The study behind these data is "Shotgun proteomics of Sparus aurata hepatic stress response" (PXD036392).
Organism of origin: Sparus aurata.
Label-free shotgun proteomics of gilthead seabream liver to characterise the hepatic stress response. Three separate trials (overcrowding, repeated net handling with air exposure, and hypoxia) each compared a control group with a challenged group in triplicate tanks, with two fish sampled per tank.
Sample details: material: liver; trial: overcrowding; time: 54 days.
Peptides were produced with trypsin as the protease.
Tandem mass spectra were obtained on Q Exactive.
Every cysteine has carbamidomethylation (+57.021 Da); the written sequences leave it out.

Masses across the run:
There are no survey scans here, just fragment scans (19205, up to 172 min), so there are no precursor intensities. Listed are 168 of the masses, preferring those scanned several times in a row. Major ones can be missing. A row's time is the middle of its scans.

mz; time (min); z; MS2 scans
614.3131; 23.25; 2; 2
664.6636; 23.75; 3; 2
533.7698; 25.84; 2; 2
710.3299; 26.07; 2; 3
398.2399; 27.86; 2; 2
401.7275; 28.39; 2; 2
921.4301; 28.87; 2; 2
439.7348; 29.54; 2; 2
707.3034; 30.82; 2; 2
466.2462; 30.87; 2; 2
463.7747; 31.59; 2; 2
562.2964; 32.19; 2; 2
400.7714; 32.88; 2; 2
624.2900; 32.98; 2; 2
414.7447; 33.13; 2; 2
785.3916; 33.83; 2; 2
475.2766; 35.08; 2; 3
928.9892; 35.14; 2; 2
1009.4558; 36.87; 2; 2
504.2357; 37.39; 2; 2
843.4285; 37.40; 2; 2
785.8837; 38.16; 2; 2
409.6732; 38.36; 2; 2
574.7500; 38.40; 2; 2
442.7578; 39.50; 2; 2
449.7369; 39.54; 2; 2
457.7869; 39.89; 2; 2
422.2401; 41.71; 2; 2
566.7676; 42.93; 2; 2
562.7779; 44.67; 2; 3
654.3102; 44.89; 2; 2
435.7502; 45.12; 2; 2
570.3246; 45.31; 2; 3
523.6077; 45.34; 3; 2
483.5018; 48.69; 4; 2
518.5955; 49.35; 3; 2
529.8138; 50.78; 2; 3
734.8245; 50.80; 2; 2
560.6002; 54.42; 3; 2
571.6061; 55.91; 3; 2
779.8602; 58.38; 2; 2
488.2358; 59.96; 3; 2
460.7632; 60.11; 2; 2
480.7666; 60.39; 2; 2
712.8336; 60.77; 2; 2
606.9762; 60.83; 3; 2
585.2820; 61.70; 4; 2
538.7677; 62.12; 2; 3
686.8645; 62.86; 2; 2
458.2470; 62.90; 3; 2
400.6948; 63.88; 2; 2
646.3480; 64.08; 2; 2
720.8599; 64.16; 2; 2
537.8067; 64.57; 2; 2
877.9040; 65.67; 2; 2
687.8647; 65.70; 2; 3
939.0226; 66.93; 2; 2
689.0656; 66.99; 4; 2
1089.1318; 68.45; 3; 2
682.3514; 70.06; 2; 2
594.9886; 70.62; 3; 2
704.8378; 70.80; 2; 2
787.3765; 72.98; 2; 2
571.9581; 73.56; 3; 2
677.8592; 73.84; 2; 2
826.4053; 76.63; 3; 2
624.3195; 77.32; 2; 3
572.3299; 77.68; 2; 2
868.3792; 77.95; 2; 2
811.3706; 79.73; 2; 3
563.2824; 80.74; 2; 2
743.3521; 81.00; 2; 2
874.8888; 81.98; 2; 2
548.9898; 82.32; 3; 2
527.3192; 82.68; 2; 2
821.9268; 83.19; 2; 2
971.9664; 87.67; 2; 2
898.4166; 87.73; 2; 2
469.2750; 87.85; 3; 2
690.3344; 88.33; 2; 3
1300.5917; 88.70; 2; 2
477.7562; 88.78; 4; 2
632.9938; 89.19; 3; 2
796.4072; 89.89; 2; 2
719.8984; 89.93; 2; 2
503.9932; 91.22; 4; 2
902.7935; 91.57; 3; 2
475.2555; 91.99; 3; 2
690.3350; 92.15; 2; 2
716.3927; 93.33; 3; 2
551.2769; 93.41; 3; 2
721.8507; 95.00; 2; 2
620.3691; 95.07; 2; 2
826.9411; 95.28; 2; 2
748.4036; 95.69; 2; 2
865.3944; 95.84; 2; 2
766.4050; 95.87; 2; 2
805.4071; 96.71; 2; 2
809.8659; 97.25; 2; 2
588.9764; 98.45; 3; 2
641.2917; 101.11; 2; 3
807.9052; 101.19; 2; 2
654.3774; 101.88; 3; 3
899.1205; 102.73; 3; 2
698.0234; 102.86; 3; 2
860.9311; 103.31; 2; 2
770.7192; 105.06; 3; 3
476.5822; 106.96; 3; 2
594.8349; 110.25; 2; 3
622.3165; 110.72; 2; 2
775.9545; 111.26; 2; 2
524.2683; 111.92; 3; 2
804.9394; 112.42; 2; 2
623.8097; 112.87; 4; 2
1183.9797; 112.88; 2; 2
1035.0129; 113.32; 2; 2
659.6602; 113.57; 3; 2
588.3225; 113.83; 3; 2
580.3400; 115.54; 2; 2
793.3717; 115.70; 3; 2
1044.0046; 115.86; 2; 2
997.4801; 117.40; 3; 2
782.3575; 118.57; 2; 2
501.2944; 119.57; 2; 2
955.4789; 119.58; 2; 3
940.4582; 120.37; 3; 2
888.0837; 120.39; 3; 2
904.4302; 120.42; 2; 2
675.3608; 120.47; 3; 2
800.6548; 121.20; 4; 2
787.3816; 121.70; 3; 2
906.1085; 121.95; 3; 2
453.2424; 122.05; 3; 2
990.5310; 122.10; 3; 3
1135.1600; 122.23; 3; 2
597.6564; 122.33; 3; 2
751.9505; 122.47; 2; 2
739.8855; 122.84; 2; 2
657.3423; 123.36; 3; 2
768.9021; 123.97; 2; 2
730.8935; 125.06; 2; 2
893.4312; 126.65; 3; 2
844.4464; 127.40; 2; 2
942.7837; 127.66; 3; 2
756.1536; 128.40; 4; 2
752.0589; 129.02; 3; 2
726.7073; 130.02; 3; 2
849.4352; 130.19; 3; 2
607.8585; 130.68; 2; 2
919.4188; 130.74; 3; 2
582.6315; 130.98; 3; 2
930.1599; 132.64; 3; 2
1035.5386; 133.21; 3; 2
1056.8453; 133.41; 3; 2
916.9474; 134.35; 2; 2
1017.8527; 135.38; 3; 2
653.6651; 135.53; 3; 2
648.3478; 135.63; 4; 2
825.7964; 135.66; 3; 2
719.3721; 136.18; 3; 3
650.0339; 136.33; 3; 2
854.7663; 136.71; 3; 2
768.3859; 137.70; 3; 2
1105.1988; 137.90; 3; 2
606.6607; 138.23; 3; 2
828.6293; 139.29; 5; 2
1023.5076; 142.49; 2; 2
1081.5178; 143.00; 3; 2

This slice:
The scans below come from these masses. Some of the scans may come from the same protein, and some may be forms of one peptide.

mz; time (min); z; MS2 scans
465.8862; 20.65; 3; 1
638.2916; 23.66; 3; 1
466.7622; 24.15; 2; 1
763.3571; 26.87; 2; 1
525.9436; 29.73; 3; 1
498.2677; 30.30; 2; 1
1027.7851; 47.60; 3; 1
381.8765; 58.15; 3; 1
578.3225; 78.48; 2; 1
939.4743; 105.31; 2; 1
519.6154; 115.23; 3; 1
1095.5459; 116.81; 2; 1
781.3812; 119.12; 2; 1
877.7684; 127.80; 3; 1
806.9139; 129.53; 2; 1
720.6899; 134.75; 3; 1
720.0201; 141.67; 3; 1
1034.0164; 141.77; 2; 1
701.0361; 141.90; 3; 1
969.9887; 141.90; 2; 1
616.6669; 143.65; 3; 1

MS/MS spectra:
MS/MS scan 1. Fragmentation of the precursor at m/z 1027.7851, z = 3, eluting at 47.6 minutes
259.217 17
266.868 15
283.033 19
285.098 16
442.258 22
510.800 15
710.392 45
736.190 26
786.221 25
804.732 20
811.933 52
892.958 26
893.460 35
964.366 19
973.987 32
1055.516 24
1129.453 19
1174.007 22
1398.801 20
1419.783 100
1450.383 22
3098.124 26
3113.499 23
Labelled peaks: no assignments
Top candidate: no peptide assigned

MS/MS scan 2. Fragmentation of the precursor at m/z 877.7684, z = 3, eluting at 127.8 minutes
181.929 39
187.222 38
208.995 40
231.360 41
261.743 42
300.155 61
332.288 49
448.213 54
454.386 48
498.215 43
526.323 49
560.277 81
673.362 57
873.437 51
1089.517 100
Labelled peaks:
  560.28 y4
  673.36 y5
  873.44 y7
  1089.52 y9
  300.16 b3
  526.32 b5
Top candidate: AVELLSEVVQNCSLSEAEIEQQR
P(correct): 0.90
Competing matches: n/a
From: Mitochondrial-processing peptidase subunit beta (UQCRC1, A0A671VLZ9)

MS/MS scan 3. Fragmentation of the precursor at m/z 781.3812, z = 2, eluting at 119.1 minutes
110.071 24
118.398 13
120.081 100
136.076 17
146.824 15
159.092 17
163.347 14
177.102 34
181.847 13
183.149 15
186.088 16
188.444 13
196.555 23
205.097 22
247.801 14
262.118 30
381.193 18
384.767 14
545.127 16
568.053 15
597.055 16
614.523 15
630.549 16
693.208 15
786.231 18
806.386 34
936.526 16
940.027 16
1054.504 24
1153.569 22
Labelled peaks:
  806.39 y8
  1054.50 y10
  1153.57 y11
  205.10 b2
  262.12 b3
  177.10 a2
  120.08 immonium F
Top candidate: GFGFVTFTDAASVDK
P(correct): 0.90
Competing matches: n/a
From: RNA-binding protein Musashi homolog 2 (MSI2, A0A671VKH7)

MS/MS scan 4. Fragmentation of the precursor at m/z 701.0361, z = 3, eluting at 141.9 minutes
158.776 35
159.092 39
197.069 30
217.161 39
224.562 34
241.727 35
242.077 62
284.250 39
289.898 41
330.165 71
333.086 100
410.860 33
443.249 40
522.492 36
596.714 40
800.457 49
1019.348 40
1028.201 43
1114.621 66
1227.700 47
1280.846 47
Labelled peaks:
  800.46 y8
  1114.62 y11
  1227.70 y12
  333.09 b3
  330.17 int. LSE
  443.25 int. LSEL
Top candidate: DGCVLSELINSLSAGNKPVK
P(correct): 0.60
Competing matches: n/a
From: Transgelin (TAGLN, A0A671TGS5), if the peptide is right

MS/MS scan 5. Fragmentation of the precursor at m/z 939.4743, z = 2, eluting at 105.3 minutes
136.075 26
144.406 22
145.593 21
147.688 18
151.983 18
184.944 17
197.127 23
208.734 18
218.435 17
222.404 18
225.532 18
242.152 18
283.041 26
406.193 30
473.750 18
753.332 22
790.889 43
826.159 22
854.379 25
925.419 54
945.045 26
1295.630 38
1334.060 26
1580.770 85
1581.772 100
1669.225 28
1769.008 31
Labelled peaks:
  753.33 y5
  854.38 y6
  925.42 y7
  1295.63 y11
  1580.77 y14
  790.89 y14²⁺
  136.08 immonium Y
  1581.77 y14 isotope
Top candidate: [Acetyl]-AAIPSTGSLIATHDYYR
P(correct): 0.90
Competing matches: n/a
From: Pancreatic progenitor cell differentiation and proliferation factor a (ppdpfa, A0A671VMR2)

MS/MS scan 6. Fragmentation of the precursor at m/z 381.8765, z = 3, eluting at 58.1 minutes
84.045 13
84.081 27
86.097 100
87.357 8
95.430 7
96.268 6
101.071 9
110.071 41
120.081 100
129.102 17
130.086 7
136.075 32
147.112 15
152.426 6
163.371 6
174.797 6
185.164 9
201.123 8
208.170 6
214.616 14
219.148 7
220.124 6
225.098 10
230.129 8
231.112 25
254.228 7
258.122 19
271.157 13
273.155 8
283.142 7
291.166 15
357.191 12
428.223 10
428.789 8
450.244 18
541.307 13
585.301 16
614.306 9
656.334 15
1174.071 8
Labelled peaks:
  147.11 y1
  291.17 y3
  428.22 y4
  214.62 y4²⁺
  541.31 y5
  271.16 y5²⁺
  656.33 y6
  129.10 y1-H2O
  130.09 y1-NH3
  273.16 y3-H2O
  258.12 b2-H2O
  357.19 b3-H2O
  585.30 b5-H2O
  101.07 a1
  225.10 int. HS
  84.05 immonium Q-NH3
  84.08 immonium K-NH3
  86.10 immonium L/I
  110.07 immonium H
  120.08 immonium F
Top candidate: QFVLDLHSGK
P(correct): 0.99
Competing matches: n/a
From: Endoplasmic reticulum protein 44 (ERP44, A0A671UG09)

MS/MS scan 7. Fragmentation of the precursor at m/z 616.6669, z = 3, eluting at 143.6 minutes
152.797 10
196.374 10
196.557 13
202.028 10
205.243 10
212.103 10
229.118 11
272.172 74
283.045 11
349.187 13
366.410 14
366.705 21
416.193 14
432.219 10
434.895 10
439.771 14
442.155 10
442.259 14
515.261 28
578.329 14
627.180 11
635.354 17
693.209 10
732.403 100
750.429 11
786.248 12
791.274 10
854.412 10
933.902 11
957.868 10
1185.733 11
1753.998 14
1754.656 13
Labelled peaks:
  578.33 y6
  635.35 y7
  732.40 y8
  366.71 y8²⁺
  229.12 b2
  212.10 int. PGG
  416.19 int. PGGFG
  515.26 int. PGGFGV
Top candidate: LDVSAFDAAIIPGGFGVAK
P(correct): 0.60
Competing matches: n/a
From: Si:ch211-153b23.5 (si:ch211-153b23.5, A0A671W9C1), if the peptide is right

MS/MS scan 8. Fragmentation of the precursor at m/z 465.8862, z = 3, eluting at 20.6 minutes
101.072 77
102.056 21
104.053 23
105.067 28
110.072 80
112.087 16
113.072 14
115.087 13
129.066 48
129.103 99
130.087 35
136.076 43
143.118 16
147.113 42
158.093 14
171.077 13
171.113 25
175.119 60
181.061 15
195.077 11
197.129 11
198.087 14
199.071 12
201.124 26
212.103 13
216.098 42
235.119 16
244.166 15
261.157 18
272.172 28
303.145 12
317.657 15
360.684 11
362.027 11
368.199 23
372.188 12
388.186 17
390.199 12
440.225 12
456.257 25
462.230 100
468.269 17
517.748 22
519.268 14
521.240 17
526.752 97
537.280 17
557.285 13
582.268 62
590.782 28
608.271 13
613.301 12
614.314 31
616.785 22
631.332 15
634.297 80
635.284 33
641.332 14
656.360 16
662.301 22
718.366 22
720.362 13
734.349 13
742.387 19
Labelled peaks:
  175.12 y1
  272.17 y2
  368.20 y6²⁺
  462.23 y8²⁺
  526.75 y9²⁺
  590.78 y10²⁺
  634.30 y11²⁺
  129.07 b2
  216.10 b3
  158.09 y1-NH3
  468.27 y4-NH3
  631.33 y5-NH3
  718.37 y6-NH3
  517.75 y9-H2O²⁺
  582.27 y10-NH3²⁺
  198.09 b3-H2O
  101.07 a2
  102.06 immonium E
  104.05 immonium M
  112.09 immonium R-NH3
  136.08 immonium Y
Top candidate: GASQEGMSYGRPR
P(correct): 0.99
Competing matches: n/a
From: Transgelin (TAGLN, A0A671TGS5)

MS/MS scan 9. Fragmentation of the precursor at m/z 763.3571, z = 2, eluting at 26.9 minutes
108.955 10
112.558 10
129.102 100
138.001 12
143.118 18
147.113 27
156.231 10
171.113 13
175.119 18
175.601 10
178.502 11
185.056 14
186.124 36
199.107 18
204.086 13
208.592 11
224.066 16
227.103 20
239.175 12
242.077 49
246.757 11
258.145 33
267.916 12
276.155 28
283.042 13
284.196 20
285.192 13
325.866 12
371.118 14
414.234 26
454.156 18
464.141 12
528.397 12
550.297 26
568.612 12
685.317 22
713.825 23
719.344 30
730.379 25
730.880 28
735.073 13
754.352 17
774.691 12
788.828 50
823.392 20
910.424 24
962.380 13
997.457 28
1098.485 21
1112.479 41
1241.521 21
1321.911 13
Labelled peaks:
  175.12 y1
  550.30 y4
  823.39 y7
  910.42 y8
  997.46 y9
  1112.48 y10
  1241.52 y11
  685.32 y12²⁺
  713.83 y13²⁺
  285.19 b3
  414.23 b4
  129.10 a2
  754.35 precursor-H2O²⁺
Top candidate: VGKEDSSSADFVER
P(correct): 0.99
Competing matches: n/a
From: Sorting nexin-1 (SNX1, A0A671VPE9)

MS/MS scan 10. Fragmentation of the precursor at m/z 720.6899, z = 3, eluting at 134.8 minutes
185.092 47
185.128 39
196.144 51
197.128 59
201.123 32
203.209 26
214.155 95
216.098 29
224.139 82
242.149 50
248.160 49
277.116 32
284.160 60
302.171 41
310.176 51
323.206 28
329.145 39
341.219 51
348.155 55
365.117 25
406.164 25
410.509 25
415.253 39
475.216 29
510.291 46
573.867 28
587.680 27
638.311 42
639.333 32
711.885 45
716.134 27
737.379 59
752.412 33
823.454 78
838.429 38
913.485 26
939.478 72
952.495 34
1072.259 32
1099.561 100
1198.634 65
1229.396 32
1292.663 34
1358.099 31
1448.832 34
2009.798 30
Labelled peaks:
  310.18 y2
  638.31 y5
  737.38 y6
  838.43 y7
  939.48 y8
  302.17 b3
  415.25 b4
  185.09 b2-H2O
  284.16 b3-H2O
  329.15 int. VND
Top candidate: TTVLLADMNDFTTVNDVYK
P(correct): 0.90
Competing matches: n/a
From: 2-iminobutanoate/2-iminopropanoate deaminase (RIDA, A0A671VBT4)

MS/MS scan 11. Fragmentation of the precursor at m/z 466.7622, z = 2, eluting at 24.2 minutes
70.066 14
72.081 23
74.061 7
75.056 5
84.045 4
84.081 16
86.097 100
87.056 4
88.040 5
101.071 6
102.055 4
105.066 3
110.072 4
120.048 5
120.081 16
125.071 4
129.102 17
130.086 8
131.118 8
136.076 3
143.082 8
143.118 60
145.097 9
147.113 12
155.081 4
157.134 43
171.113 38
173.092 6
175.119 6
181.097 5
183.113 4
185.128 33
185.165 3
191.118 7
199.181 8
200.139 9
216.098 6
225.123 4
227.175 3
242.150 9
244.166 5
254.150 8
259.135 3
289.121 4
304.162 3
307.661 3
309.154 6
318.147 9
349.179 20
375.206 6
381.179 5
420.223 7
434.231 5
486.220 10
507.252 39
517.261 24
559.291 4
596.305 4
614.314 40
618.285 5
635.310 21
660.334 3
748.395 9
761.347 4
Labelled peaks:
  175.12 y1
  420.22 y4
  507.25 y5
  635.31 y6
  748.40 y7
  185.13 b2
  618.29 y6-NH3
  309.15 y6-H2O²⁺
  157.13 a2
  84.05 immonium Q-NH3
  86.10 immonium L/I
  101.07 immonium Q
Top candidate: ALLQSSASR
P(correct): 0.80
Competing matches: n/a
From: Proliferation-associated 2G4, b (pa2g4b, A0A671VN43), if the peptide is right

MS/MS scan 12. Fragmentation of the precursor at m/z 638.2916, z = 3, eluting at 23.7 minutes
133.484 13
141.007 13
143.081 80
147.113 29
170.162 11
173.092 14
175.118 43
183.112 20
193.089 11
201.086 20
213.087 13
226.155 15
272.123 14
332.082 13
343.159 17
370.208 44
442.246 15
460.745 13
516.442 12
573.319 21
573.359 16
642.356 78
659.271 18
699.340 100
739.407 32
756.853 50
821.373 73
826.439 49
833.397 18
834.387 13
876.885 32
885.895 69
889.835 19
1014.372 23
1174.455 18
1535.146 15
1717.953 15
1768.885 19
Labelled peaks:
  175.12 y1
  642.36 y5
  739.41 y6
  370.21 y6²⁺
  826.44 y7
  699.34 y13²⁺
  756.85 y14²⁺
  821.37 y15²⁺
  885.90 y16²⁺
  143.08 b2
  272.12 b3
  1174.46 b12
  876.89 y16-H2O²⁺
  173.09 int. AE-CO
  201.09 int. AE
Top candidate: AAEEDGGARDDSPPIQER
P(correct): 0.90
Competing matches: n/a
From: NODAL modulator 1 (NOMO2, A0A671U6Y2)

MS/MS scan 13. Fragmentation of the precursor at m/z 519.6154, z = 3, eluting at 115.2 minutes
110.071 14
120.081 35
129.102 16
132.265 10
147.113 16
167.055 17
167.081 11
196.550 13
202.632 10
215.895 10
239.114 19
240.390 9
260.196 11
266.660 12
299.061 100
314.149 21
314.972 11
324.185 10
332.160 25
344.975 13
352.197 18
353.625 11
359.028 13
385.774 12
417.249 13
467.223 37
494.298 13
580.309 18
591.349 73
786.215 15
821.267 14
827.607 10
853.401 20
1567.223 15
Labelled peaks:
  147.11 y1
  260.20 y2
  494.30 y4
  591.35 y5
  239.11 b2
  352.20 b3
  467.22 b4
  580.31 b5
  853.40 b8
  129.10 y1-H2O
  314.15 int. PSF-H2O
  332.16 int. PSF
  110.07 immonium H
  120.08 immonium F
Top candidate: THLDLSGELPSFLK
P(correct): 0.99
Competing matches: n/a
From: malate synthase (ugl, A0A671VCU3)

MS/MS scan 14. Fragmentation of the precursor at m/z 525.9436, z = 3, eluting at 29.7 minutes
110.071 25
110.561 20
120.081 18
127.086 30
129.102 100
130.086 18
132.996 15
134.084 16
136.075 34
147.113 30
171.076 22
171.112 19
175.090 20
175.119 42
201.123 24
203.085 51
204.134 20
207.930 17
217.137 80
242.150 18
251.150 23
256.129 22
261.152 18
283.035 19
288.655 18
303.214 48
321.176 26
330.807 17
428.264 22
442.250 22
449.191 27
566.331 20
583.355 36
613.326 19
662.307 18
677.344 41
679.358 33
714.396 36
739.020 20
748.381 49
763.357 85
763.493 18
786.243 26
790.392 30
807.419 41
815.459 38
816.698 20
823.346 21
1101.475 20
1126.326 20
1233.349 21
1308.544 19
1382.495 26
Labelled peaks:
  175.12 y1
  303.21 y2
  662.31 y5
  763.36 y6
  583.36 b6
  714.40 b7
  566.33 b6-NH3
Top candidate: KGVAINMVTEDDKR
P(correct): 0.90
Competing matches: n/a
From: RNA helicase (LOC115589498, A0A671XKQ0)

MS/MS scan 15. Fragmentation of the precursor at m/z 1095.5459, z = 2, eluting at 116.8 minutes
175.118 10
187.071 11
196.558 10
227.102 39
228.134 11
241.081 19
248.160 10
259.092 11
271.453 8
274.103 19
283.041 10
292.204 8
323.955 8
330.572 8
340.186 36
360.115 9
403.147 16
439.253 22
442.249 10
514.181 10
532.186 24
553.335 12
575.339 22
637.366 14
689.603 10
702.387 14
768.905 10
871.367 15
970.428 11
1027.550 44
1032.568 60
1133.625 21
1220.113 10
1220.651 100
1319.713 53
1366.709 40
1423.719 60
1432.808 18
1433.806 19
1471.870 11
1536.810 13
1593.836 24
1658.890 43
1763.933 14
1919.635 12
Labelled peaks:
  248.16 y2
  575.34 y5
  1032.57 y9
  1133.63 y10
  1220.65 y11
  1319.71 y12
  1432.81 y13
  1658.89 y15
  274.10 b3
  403.15 b4
  532.19 b5
  871.37 b8
  970.43 b9
  514.18 b5-H2O
  187.07 int. GE
  227.10 int. EP
  241.08 int. EE-H2O
  259.09 int. EE
  340.19 int. PEI
  439.25 int. PEIV
  1433.81 y13 isotope
Top candidate: SGEEEPEIVSTPNFVVEVTK
P(correct): 0.99
Competing matches: n/a
From: Complement component 1 Q subcomponent-binding protein, mitochondrial (C1QBP, A0A671TRC9)
Apparently also in the isolation window: GLSGIGLGLGPGGQPIDATQLNR/2 at m/z 1096.10, with y1 175.12, y6 702.39, y9 1027.55, y13 1366.71, y14 1423.72, y15 1536.81, y16 1593.84, y18 1763.93

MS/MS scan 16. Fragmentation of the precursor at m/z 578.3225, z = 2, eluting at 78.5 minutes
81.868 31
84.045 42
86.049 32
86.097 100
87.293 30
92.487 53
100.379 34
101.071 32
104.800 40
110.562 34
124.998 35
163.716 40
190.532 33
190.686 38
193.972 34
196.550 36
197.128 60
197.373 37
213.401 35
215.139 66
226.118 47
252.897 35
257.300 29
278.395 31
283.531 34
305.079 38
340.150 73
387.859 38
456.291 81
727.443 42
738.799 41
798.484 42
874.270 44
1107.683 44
Labelled peaks:
  456.29 y4
  727.44 y7
  798.48 y8
  340.15 b3-H2O
  215.14 a2
  84.05 immonium E-H2O
  86.10 immonium L/I
Top candidate: ELDATGLPAIR
P(correct): 0.90
Competing matches: n/a
From: Zgc:136472 (zgc:136472, A0A671XCP7)

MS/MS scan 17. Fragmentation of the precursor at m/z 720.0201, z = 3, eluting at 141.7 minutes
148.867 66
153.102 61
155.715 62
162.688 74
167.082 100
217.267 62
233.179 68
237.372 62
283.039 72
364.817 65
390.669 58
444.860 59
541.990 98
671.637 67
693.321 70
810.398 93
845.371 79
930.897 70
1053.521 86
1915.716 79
Labelled peaks:
  810.40 y7
  1053.52 y10
  845.37 b7
Top candidate: QMEQISQFLTAAENYGVTK
P(correct): 0.60
Competing matches: n/a
From: Transgelin (TAGLN, A0A671TGS5), if the peptide is right

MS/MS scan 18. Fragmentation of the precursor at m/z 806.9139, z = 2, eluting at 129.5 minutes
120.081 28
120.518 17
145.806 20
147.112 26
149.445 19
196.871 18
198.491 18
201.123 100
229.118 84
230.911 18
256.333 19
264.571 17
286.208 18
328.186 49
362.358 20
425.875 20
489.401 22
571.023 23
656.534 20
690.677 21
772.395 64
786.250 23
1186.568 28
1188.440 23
Labelled peaks:
  147.11 y1
  772.40 y7
  1186.57 y11
  229.12 b2
  328.19 b3
  201.12 a2
Top candidate: DIVVGDELPDWVGAK
P(correct): 0.90
Competing matches: n/a
From: phosphorylase kinase (PHKG2, A0A671W6W8)

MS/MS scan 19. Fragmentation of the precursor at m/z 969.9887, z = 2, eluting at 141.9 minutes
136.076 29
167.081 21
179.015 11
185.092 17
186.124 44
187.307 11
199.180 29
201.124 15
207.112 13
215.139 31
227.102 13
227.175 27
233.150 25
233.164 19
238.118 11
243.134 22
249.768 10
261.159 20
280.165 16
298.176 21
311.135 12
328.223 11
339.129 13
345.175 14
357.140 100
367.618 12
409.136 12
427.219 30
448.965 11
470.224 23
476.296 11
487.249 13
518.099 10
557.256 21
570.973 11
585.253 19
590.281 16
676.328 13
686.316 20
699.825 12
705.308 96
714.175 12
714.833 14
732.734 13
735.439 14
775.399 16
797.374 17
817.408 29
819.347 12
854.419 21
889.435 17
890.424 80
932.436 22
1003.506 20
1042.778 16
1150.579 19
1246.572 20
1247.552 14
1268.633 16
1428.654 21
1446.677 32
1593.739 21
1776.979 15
Labelled peaks:
  233.15 y2
  186.12 b2
  775.40 b7
  890.42 b8
  1246.57 b12
  1446.68 b14
  1593.74 b15
  797.37 b15²⁺
  215.14 y2-H2O
  328.22 y3-H2O
  1428.65 b14-H2O
  714.83 b14-H2O²⁺
  280.17 int. PSL-H2O
  298.18 int. PSL
  357.14 int. DPGS
  427.22 int. PSLE
  470.22 int. PGSDL
  557.26 int. PGSDLS
  590.28 int. PSLEY
  705.31 int. PSLEYD
  136.08 immonium Y
Top candidate: GKPSLEYDPGSDLSFLLT
P(correct): 0.90
Competing matches: n/a
From: dipeptidase E (si:dkey-69o16.5, A0A671V2F8)

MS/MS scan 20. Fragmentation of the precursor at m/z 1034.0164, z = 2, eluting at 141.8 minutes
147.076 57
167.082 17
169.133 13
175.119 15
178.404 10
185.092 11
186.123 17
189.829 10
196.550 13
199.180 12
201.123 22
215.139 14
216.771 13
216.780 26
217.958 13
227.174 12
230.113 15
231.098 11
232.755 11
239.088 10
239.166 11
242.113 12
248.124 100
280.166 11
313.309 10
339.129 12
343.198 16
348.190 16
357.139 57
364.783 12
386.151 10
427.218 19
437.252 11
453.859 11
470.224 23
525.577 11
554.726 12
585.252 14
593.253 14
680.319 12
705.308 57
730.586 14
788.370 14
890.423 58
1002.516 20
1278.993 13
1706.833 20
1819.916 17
Labelled peaks:
  147.08 y1
  248.12 y2
  186.12 b2
  890.42 b8
  680.32 b13²⁺
  1706.83 b16
  1819.92 b17
  230.11 y2-H2O
  231.10 y2-NH3
  343.20 y3-H2O
  788.37 b15-H2O²⁺
  242.11 int. PGS
  348.19 int. LSF
  357.14 int. DPGS
  427.22 int. PSLE
  470.22 int. PGSDL
  705.31 int. PSLEYD
Top candidate: GKPSLEYDPGSDLSFLLTQ
P(correct): 0.90
Competing matches: n/a
From: dipeptidase E (si:dkey-69o16.5, A0A671V2F8)

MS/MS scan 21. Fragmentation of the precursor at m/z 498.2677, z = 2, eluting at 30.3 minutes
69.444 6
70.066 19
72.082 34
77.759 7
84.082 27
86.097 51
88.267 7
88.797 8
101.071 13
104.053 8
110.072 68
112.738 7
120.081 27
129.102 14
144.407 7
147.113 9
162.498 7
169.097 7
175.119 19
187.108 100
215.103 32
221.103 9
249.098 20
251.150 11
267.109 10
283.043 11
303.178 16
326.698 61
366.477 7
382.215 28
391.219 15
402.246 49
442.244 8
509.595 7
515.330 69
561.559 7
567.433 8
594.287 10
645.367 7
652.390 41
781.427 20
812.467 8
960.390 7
Labelled peaks:
  175.12 y1
  303.18 y2
  402.25 y3
  515.33 y4
  652.39 y5
  326.70 y5²⁺
  781.43 y6
  391.22 y6²⁺
  215.10 b2
  594.29 b5
  382.22 y6-H2O²⁺
  187.11 a2
  249.10 int. EH-H2O
  251.15 int. HL
  267.11 int. EH
  72.08 immonium V
  86.10 immonium L/I
  101.07 immonium Q
  110.07 immonium H
Top candidate: DVEHLVQR
P(correct): 0.99
Competing matches: n/a
From: Lectin, mannose-binding, 1 (LMAN1, A0A671VHL7)

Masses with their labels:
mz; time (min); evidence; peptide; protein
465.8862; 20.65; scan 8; GASQEGMSYGRPR; TAGLN
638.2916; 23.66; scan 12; AAEEDGGARDDSPPIQER; NOMO2
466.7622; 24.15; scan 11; ALLQSSASR (uncertain); pa2g4b, if the peptide is right
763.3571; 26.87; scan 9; VGKEDSSSADFVER; SNX1
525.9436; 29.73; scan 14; KGVAINMVTEDDKR; RNA helicase (A0A671XKQ0)
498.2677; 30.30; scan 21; DVEHLVQR; LMAN1
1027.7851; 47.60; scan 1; unassigned; -
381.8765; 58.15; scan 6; QFVLDLHSGK; ERP44
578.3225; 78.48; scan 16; ELDATGLPAIR; Zgc:136472 (A0A671XCP7)
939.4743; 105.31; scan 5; [Acetyl]-AAIPSTGSLIATHDYYR; ppdpfa
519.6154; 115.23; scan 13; THLDLSGELPSFLK; ugl
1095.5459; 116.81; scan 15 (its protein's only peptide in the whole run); SGEEEPEIVSTPNFVVEVTK; C1QBP (rests on one peptide)
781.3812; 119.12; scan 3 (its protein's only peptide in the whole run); GFGFVTFTDAASVDK; MSI2 (rests on one peptide)
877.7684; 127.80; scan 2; AVELLSEVVQNCSLSEAEIEQQR; UQCRC1
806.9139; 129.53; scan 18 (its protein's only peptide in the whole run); DIVVGDELPDWVGAK; PHKG2 (rests on one peptide)
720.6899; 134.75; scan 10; TTVLLADMNDFTTVNDVYK; RIDA
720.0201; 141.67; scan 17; QMEQISQFLTAAENYGVTK (uncertain); TAGLN, if the peptide is right
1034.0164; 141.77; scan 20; GKPSLEYDPGSDLSFLLTQ; si:dkey-69o16.5
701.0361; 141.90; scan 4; DGCVLSELINSLSAGNKPVK (uncertain); TAGLN, if the peptide is right
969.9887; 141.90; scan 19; GKPSLEYDPGSDLSFLLT; si:dkey-69o16.5
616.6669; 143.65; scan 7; LDVSAFDAAIIPGGFGVAK (uncertain); si:ch211-153b23.5, if the peptide is right

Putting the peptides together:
- Scans 19 and 20: 2 peptides of dipeptidase E (si:dkey-69o16.5, A0A671V2F8). These scans cover residues 220-238 of its 238 residues.